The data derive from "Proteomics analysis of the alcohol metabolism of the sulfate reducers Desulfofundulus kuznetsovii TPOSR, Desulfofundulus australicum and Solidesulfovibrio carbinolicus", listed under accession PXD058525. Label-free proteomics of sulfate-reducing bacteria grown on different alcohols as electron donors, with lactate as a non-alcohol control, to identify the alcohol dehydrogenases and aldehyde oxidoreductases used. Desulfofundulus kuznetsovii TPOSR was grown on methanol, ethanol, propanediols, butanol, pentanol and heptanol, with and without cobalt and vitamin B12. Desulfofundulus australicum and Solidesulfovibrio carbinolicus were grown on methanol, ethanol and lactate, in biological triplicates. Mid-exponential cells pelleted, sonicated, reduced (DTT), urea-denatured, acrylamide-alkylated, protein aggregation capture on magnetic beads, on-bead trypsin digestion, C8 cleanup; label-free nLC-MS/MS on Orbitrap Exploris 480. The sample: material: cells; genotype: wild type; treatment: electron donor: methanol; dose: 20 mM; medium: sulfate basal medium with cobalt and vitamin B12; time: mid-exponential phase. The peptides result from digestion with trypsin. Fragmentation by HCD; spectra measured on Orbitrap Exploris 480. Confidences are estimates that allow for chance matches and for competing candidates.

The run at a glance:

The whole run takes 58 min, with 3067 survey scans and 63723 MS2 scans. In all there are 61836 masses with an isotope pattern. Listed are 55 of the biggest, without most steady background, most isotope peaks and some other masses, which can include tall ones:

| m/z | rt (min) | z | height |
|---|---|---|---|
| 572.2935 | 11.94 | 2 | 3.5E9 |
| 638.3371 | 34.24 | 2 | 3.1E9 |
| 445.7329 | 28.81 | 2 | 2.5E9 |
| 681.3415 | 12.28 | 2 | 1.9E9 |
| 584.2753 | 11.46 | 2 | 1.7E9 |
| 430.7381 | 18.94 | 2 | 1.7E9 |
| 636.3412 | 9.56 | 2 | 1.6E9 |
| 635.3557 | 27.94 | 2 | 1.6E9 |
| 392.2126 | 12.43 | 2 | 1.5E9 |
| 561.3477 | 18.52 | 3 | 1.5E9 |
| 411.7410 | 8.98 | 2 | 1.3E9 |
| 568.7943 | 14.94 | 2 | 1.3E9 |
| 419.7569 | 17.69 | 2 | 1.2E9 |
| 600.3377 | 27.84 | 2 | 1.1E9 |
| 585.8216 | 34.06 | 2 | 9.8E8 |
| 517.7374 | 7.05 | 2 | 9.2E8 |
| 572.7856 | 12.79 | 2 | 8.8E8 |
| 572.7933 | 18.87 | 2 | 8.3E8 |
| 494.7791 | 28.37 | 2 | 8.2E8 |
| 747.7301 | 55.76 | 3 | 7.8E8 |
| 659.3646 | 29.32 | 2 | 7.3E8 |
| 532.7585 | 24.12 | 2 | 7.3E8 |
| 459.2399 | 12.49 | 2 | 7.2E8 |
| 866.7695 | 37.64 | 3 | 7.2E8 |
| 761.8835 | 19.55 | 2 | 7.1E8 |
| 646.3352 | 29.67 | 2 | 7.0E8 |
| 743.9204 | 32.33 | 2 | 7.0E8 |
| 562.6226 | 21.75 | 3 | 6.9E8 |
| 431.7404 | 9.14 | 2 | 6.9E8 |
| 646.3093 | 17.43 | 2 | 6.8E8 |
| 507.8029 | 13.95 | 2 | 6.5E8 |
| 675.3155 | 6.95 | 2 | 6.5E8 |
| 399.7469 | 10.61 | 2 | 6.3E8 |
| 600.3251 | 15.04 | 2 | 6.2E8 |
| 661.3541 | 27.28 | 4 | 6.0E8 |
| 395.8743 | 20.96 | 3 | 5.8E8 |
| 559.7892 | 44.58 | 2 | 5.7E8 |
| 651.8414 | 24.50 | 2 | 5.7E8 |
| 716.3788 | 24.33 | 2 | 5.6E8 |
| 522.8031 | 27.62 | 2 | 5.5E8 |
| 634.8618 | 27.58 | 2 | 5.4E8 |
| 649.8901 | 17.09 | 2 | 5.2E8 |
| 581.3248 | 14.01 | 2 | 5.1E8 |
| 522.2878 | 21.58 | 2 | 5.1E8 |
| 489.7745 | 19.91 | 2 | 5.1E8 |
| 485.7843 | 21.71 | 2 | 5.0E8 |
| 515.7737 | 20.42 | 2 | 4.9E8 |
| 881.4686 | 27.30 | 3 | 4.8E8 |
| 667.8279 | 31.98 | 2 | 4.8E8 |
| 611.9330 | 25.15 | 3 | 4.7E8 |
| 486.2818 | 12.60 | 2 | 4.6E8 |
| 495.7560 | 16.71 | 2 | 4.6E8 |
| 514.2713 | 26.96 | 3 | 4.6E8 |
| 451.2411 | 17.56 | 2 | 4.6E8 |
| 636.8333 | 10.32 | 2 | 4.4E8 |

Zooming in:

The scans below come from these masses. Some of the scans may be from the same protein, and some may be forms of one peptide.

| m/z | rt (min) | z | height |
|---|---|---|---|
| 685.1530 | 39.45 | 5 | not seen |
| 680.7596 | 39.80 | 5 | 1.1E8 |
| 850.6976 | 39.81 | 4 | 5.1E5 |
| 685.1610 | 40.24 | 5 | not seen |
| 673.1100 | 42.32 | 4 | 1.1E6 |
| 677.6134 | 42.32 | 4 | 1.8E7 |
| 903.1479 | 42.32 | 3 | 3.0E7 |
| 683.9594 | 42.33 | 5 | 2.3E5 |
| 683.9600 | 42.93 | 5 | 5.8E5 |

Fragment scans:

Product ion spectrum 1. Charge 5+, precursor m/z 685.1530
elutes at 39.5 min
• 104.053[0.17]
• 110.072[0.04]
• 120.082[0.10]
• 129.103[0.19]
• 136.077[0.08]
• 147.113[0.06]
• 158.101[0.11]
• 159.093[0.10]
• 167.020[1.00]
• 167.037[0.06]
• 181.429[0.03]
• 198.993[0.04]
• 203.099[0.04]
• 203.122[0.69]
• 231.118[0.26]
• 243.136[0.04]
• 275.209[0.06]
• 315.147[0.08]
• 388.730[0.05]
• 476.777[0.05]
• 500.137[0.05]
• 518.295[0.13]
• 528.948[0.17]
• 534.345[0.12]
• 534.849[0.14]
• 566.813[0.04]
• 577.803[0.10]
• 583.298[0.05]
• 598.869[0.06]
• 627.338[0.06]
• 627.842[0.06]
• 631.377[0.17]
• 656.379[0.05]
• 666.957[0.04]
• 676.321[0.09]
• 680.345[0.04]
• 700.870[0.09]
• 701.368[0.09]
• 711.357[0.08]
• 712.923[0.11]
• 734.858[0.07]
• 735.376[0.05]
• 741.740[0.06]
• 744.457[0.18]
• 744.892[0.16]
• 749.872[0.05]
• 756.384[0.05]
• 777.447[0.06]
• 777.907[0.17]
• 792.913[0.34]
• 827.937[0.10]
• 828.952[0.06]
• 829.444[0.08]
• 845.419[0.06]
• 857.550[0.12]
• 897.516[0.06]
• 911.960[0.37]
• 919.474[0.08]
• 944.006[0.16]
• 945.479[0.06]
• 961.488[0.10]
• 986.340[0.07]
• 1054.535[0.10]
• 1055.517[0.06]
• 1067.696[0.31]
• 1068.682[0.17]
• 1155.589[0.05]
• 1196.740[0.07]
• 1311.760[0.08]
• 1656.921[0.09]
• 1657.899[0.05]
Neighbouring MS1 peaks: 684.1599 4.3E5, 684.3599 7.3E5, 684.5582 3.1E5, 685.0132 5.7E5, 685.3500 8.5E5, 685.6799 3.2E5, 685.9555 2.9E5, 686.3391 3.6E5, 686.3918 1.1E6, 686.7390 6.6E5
Top hit: AKHQTPLLDQLETGPWPSFVSDIKQEAAHR, carrying a sodium ion in place of a proton (+21.982 Da) at an undetermined site
Assignment confidence: 40%
Protein: Dissimilatory-type sulfite reductase subunit alpha (dsrA, A0A4P6I528, Solidesulfovibrio carbinolicus), if the peptide is right
Ions assigned: 583.298 y5; 711.357 y6; 476.777 y8^2; 627.338 y11^2; 700.870 y12^2; 792.913 y14^2; 528.948 y14^3; 388.730 b7^2; 577.803 b10^2; 777.907 b14^2; 919.474 b16^2; 735.376 y13-H2O^2; 110.072 imm(H); 120.082 imm(F); 159.093 imm(W); 627.842 y11^2 13C; 701.368 y12^2 13C

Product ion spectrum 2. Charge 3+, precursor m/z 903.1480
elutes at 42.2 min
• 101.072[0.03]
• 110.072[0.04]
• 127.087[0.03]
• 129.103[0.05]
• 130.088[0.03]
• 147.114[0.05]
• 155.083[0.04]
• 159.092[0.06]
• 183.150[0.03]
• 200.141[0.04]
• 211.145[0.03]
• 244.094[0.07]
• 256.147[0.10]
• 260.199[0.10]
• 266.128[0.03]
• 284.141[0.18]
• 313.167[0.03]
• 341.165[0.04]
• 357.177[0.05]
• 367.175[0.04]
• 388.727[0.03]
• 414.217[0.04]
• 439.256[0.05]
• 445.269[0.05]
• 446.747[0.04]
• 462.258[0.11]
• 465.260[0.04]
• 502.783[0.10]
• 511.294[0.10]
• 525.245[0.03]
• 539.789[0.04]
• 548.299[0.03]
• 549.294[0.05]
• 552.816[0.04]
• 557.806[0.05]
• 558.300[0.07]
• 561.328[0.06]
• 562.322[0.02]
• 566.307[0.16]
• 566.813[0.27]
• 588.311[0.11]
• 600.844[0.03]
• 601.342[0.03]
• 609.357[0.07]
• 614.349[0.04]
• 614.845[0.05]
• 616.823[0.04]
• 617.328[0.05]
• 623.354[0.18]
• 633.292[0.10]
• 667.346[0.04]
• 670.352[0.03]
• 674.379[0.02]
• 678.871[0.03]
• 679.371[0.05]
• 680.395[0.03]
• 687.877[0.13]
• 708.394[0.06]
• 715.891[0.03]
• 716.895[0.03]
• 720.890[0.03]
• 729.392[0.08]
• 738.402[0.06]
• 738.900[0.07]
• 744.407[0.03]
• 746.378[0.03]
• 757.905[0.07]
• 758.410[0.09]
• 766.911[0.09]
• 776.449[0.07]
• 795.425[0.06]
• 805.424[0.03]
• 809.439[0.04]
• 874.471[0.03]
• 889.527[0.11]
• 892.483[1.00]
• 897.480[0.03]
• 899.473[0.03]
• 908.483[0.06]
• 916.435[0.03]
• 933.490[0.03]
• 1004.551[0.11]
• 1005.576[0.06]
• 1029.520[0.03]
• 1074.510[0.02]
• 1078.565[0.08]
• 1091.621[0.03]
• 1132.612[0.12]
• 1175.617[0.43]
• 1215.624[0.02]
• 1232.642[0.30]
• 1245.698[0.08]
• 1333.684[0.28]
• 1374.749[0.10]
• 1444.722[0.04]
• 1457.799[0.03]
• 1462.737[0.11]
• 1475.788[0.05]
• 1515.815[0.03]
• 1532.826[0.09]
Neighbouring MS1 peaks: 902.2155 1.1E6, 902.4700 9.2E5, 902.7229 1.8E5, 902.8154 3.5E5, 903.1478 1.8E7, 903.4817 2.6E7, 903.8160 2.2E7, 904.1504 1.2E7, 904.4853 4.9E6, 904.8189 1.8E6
Top hit: AKHQTPLLDQLETGPWPSFVSDIK
Assignment confidence: 99%
Protein: Dissimilatory-type sulfite reductase subunit alpha (dsrA, A0A4P6I528, Solidesulfovibrio carbinolicus)
Ions assigned: 147.114 y1; 260.199 y2; 462.258 y4; 561.328 y5; 708.394 y6; 795.425 y7; 892.483 y8; 446.747 y8^2; 1078.565 y9; 539.789 y9^2; 1175.617 y10; 588.311 y10^2; 1232.642 y11; 616.823 y11^2; 1333.684 y12; 667.346 y12^2; 1462.737 y13; 200.141 b2; 465.260 b4; 566.307 b5; 776.449 b7; 388.727 b7^2; 889.527 b8; 445.269 b8^2; 1004.551 b9; 502.783 b9^2; 1132.612 b10; 566.813 b10^2; 1245.698 b11; 623.354 b11^2; 1374.749 b12; 687.877 b12^2; 1475.788 b13; 738.402 b13^2; 1532.826 b14; 766.911 b14^2; 908.483 b16^2; 129.103 y1-H2O; 130.088 y1-NH3; 874.471 y8-H2O; 1215.624 y11-NH3; 1444.722 y13-H2O; 548.299 b5-H2O; 557.806 b10-H2O^2; 558.300 b10-NH3^2; 614.349 b11-H2O^2; 614.845 b11-NH3^2; 678.871 b12-H2O^2; 679.371 b12-NH3^2; 1457.799 b13-H2O; 729.392 b13-H2O^2; 757.905 b14-H2O^2; 899.473 b16-H2O^2; 897.480 parent-NH3^3; 127.087 int. GP-CO; 155.083 int. GP; 183.150 int. PL-CO; 211.145 int. PL; 244.094 int. DQ; 256.147 int. PW-CO; 266.128 int. HQ; 284.141 int. PW; 341.165 int. GPW; 357.177 int. LDQ; 367.175 int. HQT; 439.256 int. PLLD; 633.292 int. PSFVSD; 101.072 imm(Q); 110.072 imm(H); 159.092 imm(W); 617.328 y11^2 13C; 738.900 b13^2 13C; 758.410 b14-H2O^2 13C

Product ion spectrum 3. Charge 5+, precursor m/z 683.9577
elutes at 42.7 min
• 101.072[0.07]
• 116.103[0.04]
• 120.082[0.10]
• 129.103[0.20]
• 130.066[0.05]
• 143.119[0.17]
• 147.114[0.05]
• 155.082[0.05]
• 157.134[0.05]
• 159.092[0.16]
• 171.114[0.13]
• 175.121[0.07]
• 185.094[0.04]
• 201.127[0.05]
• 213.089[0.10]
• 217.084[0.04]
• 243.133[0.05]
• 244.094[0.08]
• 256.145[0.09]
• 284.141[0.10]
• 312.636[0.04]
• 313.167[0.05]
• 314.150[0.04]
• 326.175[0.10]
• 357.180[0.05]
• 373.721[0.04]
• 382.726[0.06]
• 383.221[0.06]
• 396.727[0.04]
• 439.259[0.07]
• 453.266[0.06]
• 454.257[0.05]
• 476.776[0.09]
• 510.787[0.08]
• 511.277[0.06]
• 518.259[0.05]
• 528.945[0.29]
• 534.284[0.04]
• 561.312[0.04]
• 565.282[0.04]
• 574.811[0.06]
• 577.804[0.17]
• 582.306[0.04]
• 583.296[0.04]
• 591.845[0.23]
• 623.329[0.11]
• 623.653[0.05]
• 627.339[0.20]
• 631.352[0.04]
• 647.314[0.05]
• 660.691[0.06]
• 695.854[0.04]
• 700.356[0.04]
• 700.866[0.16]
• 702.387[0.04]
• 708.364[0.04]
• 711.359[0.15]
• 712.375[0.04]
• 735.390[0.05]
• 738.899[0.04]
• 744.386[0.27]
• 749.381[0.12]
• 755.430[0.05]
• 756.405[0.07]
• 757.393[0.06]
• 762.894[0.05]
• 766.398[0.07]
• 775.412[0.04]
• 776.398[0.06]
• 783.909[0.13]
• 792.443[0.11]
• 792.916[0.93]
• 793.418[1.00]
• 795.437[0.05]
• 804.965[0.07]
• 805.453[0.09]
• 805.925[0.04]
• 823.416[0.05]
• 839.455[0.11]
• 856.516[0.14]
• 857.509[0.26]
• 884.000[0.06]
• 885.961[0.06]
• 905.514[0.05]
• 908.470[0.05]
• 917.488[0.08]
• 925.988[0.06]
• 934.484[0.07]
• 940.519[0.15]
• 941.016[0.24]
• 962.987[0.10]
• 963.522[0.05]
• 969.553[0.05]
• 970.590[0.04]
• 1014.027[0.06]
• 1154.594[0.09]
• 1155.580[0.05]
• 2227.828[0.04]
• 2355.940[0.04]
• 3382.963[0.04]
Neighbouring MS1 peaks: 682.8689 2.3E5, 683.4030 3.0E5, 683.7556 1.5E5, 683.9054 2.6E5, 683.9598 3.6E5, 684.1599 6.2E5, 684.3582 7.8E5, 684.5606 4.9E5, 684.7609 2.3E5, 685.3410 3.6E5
Top hit: AKH(+15.99)QTPLLDQLETGPWPSFVSDIKQEAAHR
Assignment confidence: 70%
Protein: Dissimilatory-type sulfite reductase subunit alpha (dsrA, A0A4P6I528, Solidesulfovibrio carbinolicus), if the peptide is right
Ions assigned: 175.121 y1; 383.221 y3; 454.257 y4; 583.296 y5; 711.359 y6; 839.455 y7; 476.776 y8^2; 534.284 y9^2; 1154.594 y10; 577.804 y10^2; 627.339 y11^2; 700.866 y12^2; 744.386 y13^2; 792.916 y14^2; 528.945 y14^3; 885.961 y15^2; 934.484 y16^2; 623.329 y16^3; 962.987 y17^2; 582.306 b5; 792.443 b7; 396.727 b7^2; 905.514 b8; 453.266 b8^2; 510.787 b9^2; 574.811 b10^2; 631.352 b11^2; 735.390 y13-H2O^2; 783.909 y14-H2O^2; 925.988 y16-NH3^2; 565.282 b5-NH3; 775.412 b7-NH3; 766.398 b14-NH3^2; 155.082 int. GP; 185.094 int. PS; 244.094 int. DQ; 256.145 int. PW-CO; 284.141 int. PW; 357.180 int. LDQ; 439.259 int. PLLD; 101.072 imm(Q); 120.082 imm(F); 159.092 imm(W); 793.418 y14^2 13C

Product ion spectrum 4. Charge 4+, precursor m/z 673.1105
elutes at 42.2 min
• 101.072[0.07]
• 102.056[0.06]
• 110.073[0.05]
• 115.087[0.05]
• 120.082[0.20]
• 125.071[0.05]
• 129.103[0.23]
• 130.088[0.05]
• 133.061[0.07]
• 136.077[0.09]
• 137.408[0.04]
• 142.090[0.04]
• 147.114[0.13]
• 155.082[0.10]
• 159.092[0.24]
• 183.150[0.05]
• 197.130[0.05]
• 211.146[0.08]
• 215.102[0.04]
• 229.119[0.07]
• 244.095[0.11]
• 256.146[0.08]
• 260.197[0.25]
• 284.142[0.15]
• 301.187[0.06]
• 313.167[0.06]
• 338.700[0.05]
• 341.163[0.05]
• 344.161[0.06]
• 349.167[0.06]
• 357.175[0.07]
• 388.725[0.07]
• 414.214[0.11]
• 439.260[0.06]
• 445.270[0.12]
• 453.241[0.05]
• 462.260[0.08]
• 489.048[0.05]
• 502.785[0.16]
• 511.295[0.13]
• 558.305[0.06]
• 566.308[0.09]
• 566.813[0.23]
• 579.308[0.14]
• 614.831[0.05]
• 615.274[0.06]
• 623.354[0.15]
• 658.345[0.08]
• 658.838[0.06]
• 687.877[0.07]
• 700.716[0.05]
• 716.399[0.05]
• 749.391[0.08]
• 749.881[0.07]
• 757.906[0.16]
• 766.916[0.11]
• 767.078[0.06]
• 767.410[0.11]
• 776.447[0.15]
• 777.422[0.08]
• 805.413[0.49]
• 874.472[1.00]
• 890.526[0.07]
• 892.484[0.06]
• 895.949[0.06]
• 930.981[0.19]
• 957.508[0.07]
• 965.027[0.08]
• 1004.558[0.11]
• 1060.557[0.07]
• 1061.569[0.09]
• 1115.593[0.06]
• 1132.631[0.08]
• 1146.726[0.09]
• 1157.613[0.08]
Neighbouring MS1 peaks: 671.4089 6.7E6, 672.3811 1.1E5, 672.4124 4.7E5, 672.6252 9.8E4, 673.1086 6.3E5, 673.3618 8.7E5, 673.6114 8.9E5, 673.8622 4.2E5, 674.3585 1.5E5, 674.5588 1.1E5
Compared with scan 2, the neutral mass is about 18.01 Da lighter. Shared peaks include scan 2's b10, b10^2, b11^2, b12^2, b14^2, y1, y2 and y4. Shifted by that mass, divided by the ion's charge: that scan's y7 to 777.422, y8 to 874.472, y9 to 1060.557, y10 to 1157.613, y10^2 to 579.308.
Top hit: AKHQTPLLDQLETGPWPS(-18.01)FVSDIK
Assignment confidence: 75%
Other contenders: AKHQTPLLDQLETGPWPSFVSD(-18.01)IK (5%); AKHQTPLLDQLETGPWPSFVS(-18.01)DIK (5%)
The doubt is over which residue is modified.
Protein: Dissimilatory-type sulfite reductase subunit alpha (dsrA, A0A4P6I528, Solidesulfovibrio carbinolicus)
Ions assigned (best match): 147.114 y1; 260.197 y2; 462.260 y4; 777.422 y7; 874.472 y8; 1060.557 y9; 1157.613 y10; 579.308 y10^2; 658.345 y12^2; 566.308 b5; 776.447 b7; 388.725 b7^2; 445.270 b8^2; 1004.558 b9; 502.785 b9^2; 1132.631 b10; 566.813 b10^2; 623.354 b11^2; 687.877 b12^2; 766.916 b14^2; 129.103 y1-H2O; 130.088 y1-NH3; 1115.593 b10-NH3; 558.305 b10-NH3^2; 757.906 b14-H2O^2; 155.082 int. GP; 183.150 int. PL-CO; 211.146 int. PL; 229.119 int. LD; 244.095 int. DQ; 256.146 int. PW-CO; 284.142 int. PW; 341.163 int. GPW; 439.260 int. PLLD; 101.072 imm(Q); 102.056 imm(E); 110.073 imm(H); 120.082 imm(F); 159.092 imm(W); 767.410 b14^2 13C; 1061.569 y9 13C

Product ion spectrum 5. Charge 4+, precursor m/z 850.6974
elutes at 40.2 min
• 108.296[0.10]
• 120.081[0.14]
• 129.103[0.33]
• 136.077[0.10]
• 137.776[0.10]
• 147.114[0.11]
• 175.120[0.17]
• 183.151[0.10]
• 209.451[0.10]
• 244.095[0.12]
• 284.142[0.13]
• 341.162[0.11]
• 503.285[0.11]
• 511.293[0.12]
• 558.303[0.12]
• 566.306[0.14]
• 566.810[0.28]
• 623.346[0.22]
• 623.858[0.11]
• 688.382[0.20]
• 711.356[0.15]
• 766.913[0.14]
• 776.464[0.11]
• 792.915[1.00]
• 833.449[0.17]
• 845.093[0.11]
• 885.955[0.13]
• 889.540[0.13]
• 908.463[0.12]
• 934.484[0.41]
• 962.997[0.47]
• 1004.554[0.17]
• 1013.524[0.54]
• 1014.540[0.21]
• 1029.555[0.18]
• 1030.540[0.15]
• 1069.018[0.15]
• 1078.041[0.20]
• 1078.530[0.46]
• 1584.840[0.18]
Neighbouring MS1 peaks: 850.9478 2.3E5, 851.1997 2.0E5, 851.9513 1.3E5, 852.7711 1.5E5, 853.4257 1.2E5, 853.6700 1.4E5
Against scan 2, this peptide measures about 692.34 Da heavier. Recurring here: scan 2's b5, b8, b9, b10^2, b11^2, b14^2 and b16^2. Moved by the same mass, divided by the ion's charge: that scan's y8 to 1584.840 (y14 here), y8^2 to 792.915 (y14^2 here), y9^2 to 885.955 (y15^2 here), y10^2 to 934.484 (y16^2 here), y11^2 to 962.997 (y17^2 here).
Top hit: AKHQTPLLDQLETGPWPSFVSDIKQEAAHR
Assignment confidence: 90%
Protein: Dissimilatory-type sulfite reductase subunit alpha (dsrA, A0A4P6I528, Solidesulfovibrio carbinolicus)
Ions assigned: 175.120 y1; 711.356 y6; 1584.840 y14; 792.915 y14^2; 885.955 y15^2; 934.484 y16^2; 962.997 y17^2; 1013.524 y18^2; 1078.041 y19^2; 566.306 b5; 889.540 b8; 1004.554 b9; 566.810 b10^2; 623.346 b11^2; 766.913 b14^2; 908.463 b16^2; 1069.018 y19-H2O^2; 558.303 b10-NH3^2; 244.095 int. DQ; 284.142 int. PW; 341.162 int. GPW; 120.081 imm(F)

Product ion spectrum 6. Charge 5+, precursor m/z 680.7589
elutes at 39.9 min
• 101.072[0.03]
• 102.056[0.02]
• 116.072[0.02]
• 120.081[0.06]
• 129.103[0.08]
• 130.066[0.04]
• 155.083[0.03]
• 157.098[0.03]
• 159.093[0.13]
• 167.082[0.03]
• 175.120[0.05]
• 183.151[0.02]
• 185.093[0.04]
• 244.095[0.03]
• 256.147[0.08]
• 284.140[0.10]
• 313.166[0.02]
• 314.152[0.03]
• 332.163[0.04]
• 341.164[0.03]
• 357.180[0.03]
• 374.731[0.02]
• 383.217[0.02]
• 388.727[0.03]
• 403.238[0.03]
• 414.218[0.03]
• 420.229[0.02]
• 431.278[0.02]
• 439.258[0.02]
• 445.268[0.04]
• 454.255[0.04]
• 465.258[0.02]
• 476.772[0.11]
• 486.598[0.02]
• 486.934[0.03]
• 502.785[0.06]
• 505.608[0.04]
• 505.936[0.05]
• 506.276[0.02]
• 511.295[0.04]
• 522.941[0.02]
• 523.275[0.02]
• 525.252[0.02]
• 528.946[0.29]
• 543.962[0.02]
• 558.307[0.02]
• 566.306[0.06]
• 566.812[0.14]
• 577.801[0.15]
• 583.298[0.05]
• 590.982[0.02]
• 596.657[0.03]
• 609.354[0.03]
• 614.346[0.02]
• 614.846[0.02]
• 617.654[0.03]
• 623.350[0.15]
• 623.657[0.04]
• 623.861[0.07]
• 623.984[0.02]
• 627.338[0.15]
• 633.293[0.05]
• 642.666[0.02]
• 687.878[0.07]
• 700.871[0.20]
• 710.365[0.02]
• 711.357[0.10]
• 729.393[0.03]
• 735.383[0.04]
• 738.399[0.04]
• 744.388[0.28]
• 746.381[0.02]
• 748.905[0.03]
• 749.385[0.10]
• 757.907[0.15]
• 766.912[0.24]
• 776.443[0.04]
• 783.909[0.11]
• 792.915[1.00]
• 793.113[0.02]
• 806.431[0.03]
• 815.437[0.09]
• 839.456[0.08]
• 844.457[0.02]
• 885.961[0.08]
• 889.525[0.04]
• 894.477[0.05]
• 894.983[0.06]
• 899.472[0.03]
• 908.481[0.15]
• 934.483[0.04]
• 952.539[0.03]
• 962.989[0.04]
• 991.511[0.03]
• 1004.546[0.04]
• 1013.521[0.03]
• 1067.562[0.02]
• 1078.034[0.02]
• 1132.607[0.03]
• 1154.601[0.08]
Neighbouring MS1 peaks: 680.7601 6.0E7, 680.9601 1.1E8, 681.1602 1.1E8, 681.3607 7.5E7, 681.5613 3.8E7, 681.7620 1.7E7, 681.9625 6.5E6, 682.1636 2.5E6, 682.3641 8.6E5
Same neutral mass as scan 5, at another charge and at about the same time. Shared peaks include that scan's y1, y6, y14^2, y15^2, y16^2, y17^2, y18^2 and y19^2.
Top hit: AKHQTPLLDQLETGPWPSFVSDIKQEAAHR
Assignment confidence: 99%
Protein: Dissimilatory-type sulfite reductase subunit alpha (dsrA, A0A4P6I528, Solidesulfovibrio carbinolicus)
Ions assigned: 175.120 y1; 383.217 y3; 454.255 y4; 583.298 y5; 711.357 y6; 839.456 y7; 420.229 y7^2; 952.539 y8; 476.772 y8^2; 1067.562 y9; 1154.601 y10; 577.801 y10^2; 627.338 y11^2; 700.871 y12^2; 744.388 y13^2; 792.915 y14^2; 528.946 y14^3; 885.961 y15^2; 934.483 y16^2; 962.989 y17^2; 1013.521 y18^2; 1078.034 y19^2; 465.258 b4; 566.306 b5; 776.443 b7; 388.727 b7^2; 889.525 b8; 445.268 b8^2; 1004.546 b9; 502.785 b9^2; 1132.607 b10; 566.812 b10^2; 623.350 b11^2; 687.878 b12^2; 738.399 b13^2; 766.912 b14^2; 815.437 b15^2; 543.962 b15^3; 908.481 b16^2; 735.383 y13-H2O^2; 783.909 y14-H2O^2; 614.346 b11-H2O^2; 614.846 b11-NH3^2; 729.393 b13-H2O^2; 757.907 b14-H2O^2; 806.431 b15-H2O^2; 899.472 b16-H2O^2; 991.511 b18-H2O^2; 155.083 int. GP; 157.098 int. PS-CO; 167.082 int. PS-H2O; 185.093 int. PS; 244.095 int. DQ; 256.147 int. PW-CO; 284.140 int. PW; 314.152 int. PSF-H2O; 332.163 int. PSF; 341.164 int. GPW; 357.180 int. LDQ; 439.258 int. PLLD; 633.293 int. PSFVSD; 101.072 imm(Q); 102.056 imm(E); 120.081 imm(F); 159.093 imm(W)

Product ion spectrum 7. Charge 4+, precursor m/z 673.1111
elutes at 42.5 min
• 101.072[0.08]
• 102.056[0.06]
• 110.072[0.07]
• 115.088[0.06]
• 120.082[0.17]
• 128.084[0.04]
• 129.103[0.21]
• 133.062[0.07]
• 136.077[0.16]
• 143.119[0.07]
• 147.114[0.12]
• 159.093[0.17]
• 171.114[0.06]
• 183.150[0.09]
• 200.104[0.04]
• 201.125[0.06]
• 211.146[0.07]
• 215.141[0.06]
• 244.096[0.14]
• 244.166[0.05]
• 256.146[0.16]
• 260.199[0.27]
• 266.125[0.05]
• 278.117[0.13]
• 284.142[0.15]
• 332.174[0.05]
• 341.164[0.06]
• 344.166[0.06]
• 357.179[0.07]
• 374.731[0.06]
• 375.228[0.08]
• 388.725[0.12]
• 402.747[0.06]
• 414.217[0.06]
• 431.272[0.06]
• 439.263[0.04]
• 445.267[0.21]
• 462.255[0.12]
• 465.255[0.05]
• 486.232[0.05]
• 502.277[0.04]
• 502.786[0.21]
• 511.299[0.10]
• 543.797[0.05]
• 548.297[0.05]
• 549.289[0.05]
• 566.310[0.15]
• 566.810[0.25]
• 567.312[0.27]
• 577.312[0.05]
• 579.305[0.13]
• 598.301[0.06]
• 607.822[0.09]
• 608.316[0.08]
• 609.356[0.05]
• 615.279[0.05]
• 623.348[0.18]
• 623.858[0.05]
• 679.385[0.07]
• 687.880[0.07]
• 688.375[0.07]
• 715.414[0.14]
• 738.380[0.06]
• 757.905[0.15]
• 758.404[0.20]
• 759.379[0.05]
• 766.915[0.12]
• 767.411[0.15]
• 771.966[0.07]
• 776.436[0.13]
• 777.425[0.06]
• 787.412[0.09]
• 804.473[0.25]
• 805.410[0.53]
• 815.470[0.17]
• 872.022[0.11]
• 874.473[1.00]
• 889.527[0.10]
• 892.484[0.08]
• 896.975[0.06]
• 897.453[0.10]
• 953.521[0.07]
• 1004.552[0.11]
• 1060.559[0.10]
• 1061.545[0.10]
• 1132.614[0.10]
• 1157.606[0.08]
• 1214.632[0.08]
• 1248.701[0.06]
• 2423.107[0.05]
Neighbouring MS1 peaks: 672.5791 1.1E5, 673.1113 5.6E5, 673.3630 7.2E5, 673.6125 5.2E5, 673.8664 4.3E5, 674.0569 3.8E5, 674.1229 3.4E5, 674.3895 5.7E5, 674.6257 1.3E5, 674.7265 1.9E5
Against scan 2, this peptide measures about 18.01 Da lighter. The peaks in common include scan 2's b10, b10^2, b11^2, b12^2, b14^2, y1, y2 and y4. Moved by the same mass, divided by the ion's charge: scan 2's y7 to 777.425, y8 to 874.473, y9 to 1060.559, y10 to 1157.606, y10^2 to 579.305.
Top hit: AKHQTPLLDQLETGPWPS(-18.01)FVSDIK
Assignment confidence: 80%
Protein: Dissimilatory-type sulfite reductase subunit alpha (dsrA, A0A4P6I528, Solidesulfovibrio carbinolicus), if the peptide is right
Ions assigned: 147.114 y1; 260.199 y2; 375.228 y3; 462.255 y4; 777.425 y7; 874.473 y8; 1060.559 y9; 1157.606 y10; 579.305 y10^2; 1214.632 y11; 607.822 y11^2; 465.255 b4; 566.310 b5; 776.436 b7; 388.725 b7^2; 889.527 b8; 445.267 b8^2; 1004.552 b9; 502.786 b9^2; 1132.614 b10; 566.810 b10^2; 623.348 b11^2; 687.880 b12^2; 766.915 b14^2; 129.103 y1-H2O; 548.297 b5-H2O; 549.289 b5-NH3; 757.905 b14-H2O^2; 758.404 b14-NH3^2; 183.150 int. PL-CO; 211.146 int. PL; 244.096 int. DQ; 256.146 int. PW-CO; 266.125 int. HQ; 284.142 int. PW; 341.164 int. GPW; 357.179 int. LDQ; 615.279 int. PS(-18.01)FVSD; 101.072 imm(Q); 102.056 imm(E); 110.072 imm(H); 120.082 imm(F); 159.093 imm(W); 567.312 b10^2 13C; 767.411 b14^2 13C

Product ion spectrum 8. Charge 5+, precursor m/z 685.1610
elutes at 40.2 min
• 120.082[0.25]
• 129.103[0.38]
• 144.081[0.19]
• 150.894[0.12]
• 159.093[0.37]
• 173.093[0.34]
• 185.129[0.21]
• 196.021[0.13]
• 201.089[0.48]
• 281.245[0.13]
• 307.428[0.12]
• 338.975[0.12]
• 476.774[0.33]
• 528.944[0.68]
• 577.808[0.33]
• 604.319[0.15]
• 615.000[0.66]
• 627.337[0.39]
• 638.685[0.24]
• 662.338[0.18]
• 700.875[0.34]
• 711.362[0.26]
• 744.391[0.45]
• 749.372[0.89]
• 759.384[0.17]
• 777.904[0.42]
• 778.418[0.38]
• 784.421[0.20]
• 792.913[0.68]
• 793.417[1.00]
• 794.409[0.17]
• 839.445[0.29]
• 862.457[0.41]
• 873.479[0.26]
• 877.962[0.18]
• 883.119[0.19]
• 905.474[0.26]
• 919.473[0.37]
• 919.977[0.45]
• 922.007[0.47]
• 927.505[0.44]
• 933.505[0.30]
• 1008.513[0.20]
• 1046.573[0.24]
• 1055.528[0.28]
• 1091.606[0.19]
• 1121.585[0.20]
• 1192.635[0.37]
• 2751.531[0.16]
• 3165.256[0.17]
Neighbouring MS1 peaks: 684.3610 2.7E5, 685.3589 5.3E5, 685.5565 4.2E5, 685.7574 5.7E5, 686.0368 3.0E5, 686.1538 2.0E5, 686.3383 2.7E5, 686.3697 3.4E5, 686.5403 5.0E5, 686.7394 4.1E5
Top hit: AKHQTPLLDQLETGPWPSFVSDIKQEAAHR + a sodium ion in place of a proton (+21.982 Da) (site open)
Assignment confidence: 40%
Protein: Dissimilatory-type sulfite reductase subunit alpha (dsrA, A0A4P6I528, Solidesulfovibrio carbinolicus), if the peptide is right
Ions assigned: 711.362 y6; 839.445 y7; 476.774 y8^2; 627.337 y11^2; 700.875 y12^2; 744.391 y13^2; 792.913 y14^2; 528.944 y14^3; 577.808 b10^2; 777.904 b14^2; 919.473 b16^2; 120.082 imm(F); 159.093 imm(W); 793.417 y14^2 13C; 919.977 b16^2 13C

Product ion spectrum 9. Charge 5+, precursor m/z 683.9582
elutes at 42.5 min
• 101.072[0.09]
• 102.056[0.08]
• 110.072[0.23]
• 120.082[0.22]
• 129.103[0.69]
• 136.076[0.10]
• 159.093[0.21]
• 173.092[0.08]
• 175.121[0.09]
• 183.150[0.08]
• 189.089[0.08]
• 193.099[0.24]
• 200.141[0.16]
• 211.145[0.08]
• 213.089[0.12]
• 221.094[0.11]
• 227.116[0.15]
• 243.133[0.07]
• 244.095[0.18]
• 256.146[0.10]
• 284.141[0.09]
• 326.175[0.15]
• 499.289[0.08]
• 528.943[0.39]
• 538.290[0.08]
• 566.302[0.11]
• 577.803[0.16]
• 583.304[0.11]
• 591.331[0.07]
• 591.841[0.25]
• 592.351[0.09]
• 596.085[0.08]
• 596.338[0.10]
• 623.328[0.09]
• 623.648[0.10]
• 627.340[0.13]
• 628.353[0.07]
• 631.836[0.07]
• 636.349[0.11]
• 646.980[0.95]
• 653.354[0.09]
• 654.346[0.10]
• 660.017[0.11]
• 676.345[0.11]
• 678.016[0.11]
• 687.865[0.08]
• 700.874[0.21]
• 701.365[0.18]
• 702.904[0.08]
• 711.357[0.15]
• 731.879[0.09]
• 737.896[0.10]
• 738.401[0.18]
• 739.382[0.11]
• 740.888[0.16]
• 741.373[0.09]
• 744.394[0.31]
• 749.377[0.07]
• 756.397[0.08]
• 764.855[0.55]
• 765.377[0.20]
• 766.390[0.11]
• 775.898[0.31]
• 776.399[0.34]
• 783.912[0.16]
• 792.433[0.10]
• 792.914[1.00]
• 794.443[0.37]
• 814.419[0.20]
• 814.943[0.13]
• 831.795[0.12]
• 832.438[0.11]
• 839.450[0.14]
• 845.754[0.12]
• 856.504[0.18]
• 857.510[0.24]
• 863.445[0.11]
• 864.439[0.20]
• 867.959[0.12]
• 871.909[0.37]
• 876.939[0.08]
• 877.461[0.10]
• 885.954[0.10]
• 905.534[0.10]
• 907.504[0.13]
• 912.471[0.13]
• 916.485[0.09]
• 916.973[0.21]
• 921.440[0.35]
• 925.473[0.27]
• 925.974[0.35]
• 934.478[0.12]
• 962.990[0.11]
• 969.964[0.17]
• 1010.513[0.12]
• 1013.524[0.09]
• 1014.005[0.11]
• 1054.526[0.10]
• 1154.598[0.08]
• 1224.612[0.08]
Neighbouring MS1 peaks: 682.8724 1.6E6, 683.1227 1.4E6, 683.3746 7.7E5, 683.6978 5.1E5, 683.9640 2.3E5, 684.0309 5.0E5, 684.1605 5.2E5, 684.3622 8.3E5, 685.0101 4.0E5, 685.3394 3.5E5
Top hit: AKHQTP(+15.99)LLDQLETGPWPSFVSDIKQEAAHR
Assignment confidence: 45%
Other contenders: AKH(+15.99)QTPLLDQLETGPWPSFVSDIKQEAAHR (30%)
The doubt is over which residue is modified.
Protein: Dissimilatory-type sulfite reductase subunit alpha (dsrA, A0A4P6I528, Solidesulfovibrio carbinolicus), if the peptide is right
Ions assigned (best match): 175.121 y1; 583.304 y5; 711.357 y6; 839.450 y7; 1154.598 y10; 577.803 y10^2; 627.340 y11^2; 700.874 y12^2; 744.394 y13^2; 792.914 y14^2; 528.943 y14^3; 885.954 y15^2; 934.478 y16^2; 623.328 y16^3; 962.990 y17^2; 1013.524 y18^2; 200.141 b2; 566.302 b5; 792.433 b7; 905.534 b8; 916.485 b16^2; 783.912 y14-H2O^2; 876.939 y15-H2O^2; 925.473 y16-H2O^2; 925.974 y16-NH3^2; 737.896 b13-NH3^2; 766.390 b14-NH3^2; 814.419 b15-H2O^2; 499.289 int. IKQE; 101.072 imm(Q); 102.056 imm(E); 110.072 imm(H); 120.082 imm(F); 159.093 imm(W); 738.401 b13-NH3^2 13C

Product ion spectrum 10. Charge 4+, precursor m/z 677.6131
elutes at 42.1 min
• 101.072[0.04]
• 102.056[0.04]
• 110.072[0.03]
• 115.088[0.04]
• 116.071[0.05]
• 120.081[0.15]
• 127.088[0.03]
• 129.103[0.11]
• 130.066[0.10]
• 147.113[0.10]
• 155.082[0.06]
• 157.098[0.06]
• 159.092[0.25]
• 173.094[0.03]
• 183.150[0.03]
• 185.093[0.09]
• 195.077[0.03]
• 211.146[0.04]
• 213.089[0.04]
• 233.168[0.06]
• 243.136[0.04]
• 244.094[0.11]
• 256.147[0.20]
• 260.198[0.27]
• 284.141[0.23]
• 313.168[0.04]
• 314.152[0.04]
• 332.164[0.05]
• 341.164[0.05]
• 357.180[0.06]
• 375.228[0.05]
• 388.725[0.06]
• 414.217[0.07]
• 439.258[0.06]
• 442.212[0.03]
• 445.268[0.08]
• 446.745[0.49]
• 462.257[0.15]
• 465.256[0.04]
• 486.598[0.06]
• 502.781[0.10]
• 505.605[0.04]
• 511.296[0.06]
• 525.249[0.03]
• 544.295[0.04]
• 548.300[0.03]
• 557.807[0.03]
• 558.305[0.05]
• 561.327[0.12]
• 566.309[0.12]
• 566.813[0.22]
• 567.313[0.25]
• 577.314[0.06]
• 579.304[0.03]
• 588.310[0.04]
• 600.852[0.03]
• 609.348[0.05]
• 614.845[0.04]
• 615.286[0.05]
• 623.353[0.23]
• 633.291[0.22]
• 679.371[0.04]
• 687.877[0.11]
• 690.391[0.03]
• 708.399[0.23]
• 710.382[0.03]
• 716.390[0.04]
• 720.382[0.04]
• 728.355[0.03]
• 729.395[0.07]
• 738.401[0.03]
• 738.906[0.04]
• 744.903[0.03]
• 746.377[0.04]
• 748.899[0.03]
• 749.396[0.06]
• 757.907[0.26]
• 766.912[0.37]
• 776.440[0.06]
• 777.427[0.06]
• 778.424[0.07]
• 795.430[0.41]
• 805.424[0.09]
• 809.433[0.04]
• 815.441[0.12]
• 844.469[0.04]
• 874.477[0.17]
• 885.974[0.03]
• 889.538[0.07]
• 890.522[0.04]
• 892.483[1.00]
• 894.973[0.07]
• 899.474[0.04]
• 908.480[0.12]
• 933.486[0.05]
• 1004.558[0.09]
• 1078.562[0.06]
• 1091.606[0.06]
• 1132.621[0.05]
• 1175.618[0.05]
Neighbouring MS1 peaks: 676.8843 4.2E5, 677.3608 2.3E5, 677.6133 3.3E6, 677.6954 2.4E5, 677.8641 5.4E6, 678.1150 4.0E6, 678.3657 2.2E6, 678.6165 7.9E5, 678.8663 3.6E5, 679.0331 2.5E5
The same neutral mass as scan 2, at another charge and at about the same time. The peaks in common include scan 2's y5, y6, y7, y8, y8^2, y9, y10 and y10^2.
Top hit: AKHQTPLLDQLETGPWPSFVSDIK
Assignment confidence: 99%
Protein: Dissimilatory-type sulfite reductase subunit alpha (dsrA, A0A4P6I528, Solidesulfovibrio carbinolicus)
Ions assigned: 147.113 y1; 260.198 y2; 375.228 y3; 462.257 y4; 561.327 y5; 708.399 y6; 795.430 y7; 892.483 y8; 446.745 y8^2; 1078.562 y9; 1175.618 y10; 588.310 y10^2; 465.256 b4; 566.309 b5; 776.440 b7; 388.725 b7^2; 889.538 b8; 445.268 b8^2; 1004.558 b9; 502.781 b9^2; 1132.621 b10; 566.813 b10^2; 623.353 b11^2; 687.877 b12^2; 738.401 b13^2; 766.912 b14^2; 815.441 b15^2; 908.480 b16^2; 749.396 b20^3; 129.103 y1-H2O; 544.295 y5-NH3; 690.391 y6-H2O; 777.427 y7-H2O; 874.477 y8-H2O; 579.304 y10-H2O^2; 548.300 b5-H2O; 557.807 b10-H2O^2; 558.305 b10-NH3^2; 614.845 b11-NH3^2; 679.371 b12-NH3^2; 729.395 b13-H2O^2; 757.907 b14-H2O^2; 899.474 b16-H2O^2; 127.088 int. GP-CO; 155.082 int. GP; 157.098 int. PS-CO; 183.150 int. PL-CO; 185.093 int. PS; 211.146 int. PL; 243.136 int. LE; 244.094 int. DQ; 256.147 int. PW-CO; 284.141 int. PW; 314.152 int. PSF-H2O; 332.164 int. PSF; 341.164 int. GPW; 357.180 int. LDQ; 439.258 int. PLLD; 442.212 int. TGPW; 633.291 int. PSFVSD; 101.072 imm(Q); 102.056 imm(E); 110.072 imm(H); 120.081 imm(F); 159.092 imm(W); 567.313 b10^2 13C; 738.906 b13^2 13C

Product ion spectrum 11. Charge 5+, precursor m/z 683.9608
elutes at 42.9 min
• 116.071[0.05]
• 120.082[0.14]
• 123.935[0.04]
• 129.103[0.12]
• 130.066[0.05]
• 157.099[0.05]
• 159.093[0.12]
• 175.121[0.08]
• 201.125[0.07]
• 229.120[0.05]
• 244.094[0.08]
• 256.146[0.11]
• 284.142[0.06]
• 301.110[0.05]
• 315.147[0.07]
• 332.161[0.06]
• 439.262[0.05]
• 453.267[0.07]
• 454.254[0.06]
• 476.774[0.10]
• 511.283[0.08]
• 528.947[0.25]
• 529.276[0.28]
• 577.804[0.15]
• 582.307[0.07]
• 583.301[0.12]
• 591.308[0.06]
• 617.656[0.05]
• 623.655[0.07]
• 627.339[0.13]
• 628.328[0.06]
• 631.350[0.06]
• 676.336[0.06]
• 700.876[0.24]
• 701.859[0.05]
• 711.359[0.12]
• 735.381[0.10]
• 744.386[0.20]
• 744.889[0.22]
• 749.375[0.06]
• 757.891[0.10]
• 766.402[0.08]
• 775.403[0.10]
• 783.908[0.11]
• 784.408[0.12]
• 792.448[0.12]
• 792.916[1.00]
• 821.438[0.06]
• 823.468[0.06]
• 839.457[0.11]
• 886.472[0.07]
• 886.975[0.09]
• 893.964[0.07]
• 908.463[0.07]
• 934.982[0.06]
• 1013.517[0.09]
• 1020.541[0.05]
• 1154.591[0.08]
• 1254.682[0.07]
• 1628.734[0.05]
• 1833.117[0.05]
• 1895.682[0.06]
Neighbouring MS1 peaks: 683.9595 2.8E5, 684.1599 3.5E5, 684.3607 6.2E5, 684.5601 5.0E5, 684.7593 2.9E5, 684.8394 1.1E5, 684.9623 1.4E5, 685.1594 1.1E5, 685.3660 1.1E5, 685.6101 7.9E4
Against scan 5, the neutral mass is about 16.01 Da heavier. Shared peaks include that scan's y1, y6, y14^2 and y18^2. Shifted by that mass, divided by the ion's charge: that scan's b5 to 582.307, b9 to 1020.541, b11^2 to 631.350.
Top hit: AKH(+15.99)QTPLLDQLETGPWPSFVSDIKQEAAHR
Assignment confidence: 65%
Protein: Dissimilatory-type sulfite reductase subunit alpha (dsrA, A0A4P6I528, Solidesulfovibrio carbinolicus), if the peptide is right
Ions assigned: 175.121 y1; 454.254 y4; 583.301 y5; 711.359 y6; 839.457 y7; 476.774 y8^2; 1154.591 y10; 577.804 y10^2; 627.339 y11^2; 700.876 y12^2; 744.386 y13^2; 792.916 y14^2; 528.947 y14^3; 1013.517 y18^2; 582.307 b5; 792.448 b7; 453.267 b8^2; 1020.541 b9; 631.350 b11^2; 821.438 y7-H2O; 735.381 y13-H2O^2; 783.908 y14-H2O^2; 784.408 y14-NH3^2; 766.402 b14-NH3^2; 201.125 int. LD-CO; 229.120 int. LD; 244.094 int. DQ; 256.146 int. PW-CO; 284.142 int. PW; 332.161 int. PSF; 439.262 int. PLLD; 120.082 imm(F); 159.093 imm(W); 744.889 y13^2 13C

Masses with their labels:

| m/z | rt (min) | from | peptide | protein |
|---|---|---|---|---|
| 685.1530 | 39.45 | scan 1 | AKHQTPLLDQLETGPWPSFVSDIKQEAAHR with a sodium ion in place of a proton (+21.982 Da); the site is not settled (only a guess) | dsrA, if the peptide is right |
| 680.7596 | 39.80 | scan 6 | AKHQTPLLDQLETGPWPSFVSDIKQEAAHR | dsrA |
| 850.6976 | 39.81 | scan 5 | AKHQTPLLDQLETGPWPSFVSDIKQEAAHR | dsrA |
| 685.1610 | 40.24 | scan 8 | AKHQTPLLDQLETGPWPSFVSDIKQEAAHR plus a sodium ion in place of a proton (+21.982 Da), site not determined (only a guess) | dsrA, if the peptide is right |
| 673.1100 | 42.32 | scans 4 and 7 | AKHQTPLLDQLETGPWPS(-18.01)FVSDIK (uncertain) | dsrA, if the peptide is right |
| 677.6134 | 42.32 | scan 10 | AKHQTPLLDQLETGPWPSFVSDIK | dsrA |
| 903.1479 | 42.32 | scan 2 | AKHQTPLLDQLETGPWPSFVSDIK | dsrA |
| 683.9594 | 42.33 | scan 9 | AKHQTP(+15.99)LLDQLETGPWPSFVSDIKQEAAHR (only a guess) | dsrA, if the peptide is right |
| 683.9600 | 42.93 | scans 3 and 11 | AKH(+15.99)QTPLLDQLETGPWPSFVSDIKQEAAHR (uncertain) | dsrA, if the peptide is right |

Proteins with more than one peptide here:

- Scans 2, 4, 5, 6 and 10: 2 peptides of Dissimilatory-type sulfite reductase subunit alpha (dsrA, A0A4P6I528, Solidesulfovibrio carbinolicus). These scans cover residues 2-31 of its 437 residues. Scans 1, 3, 7, 8, 9 and 11 may belong here too.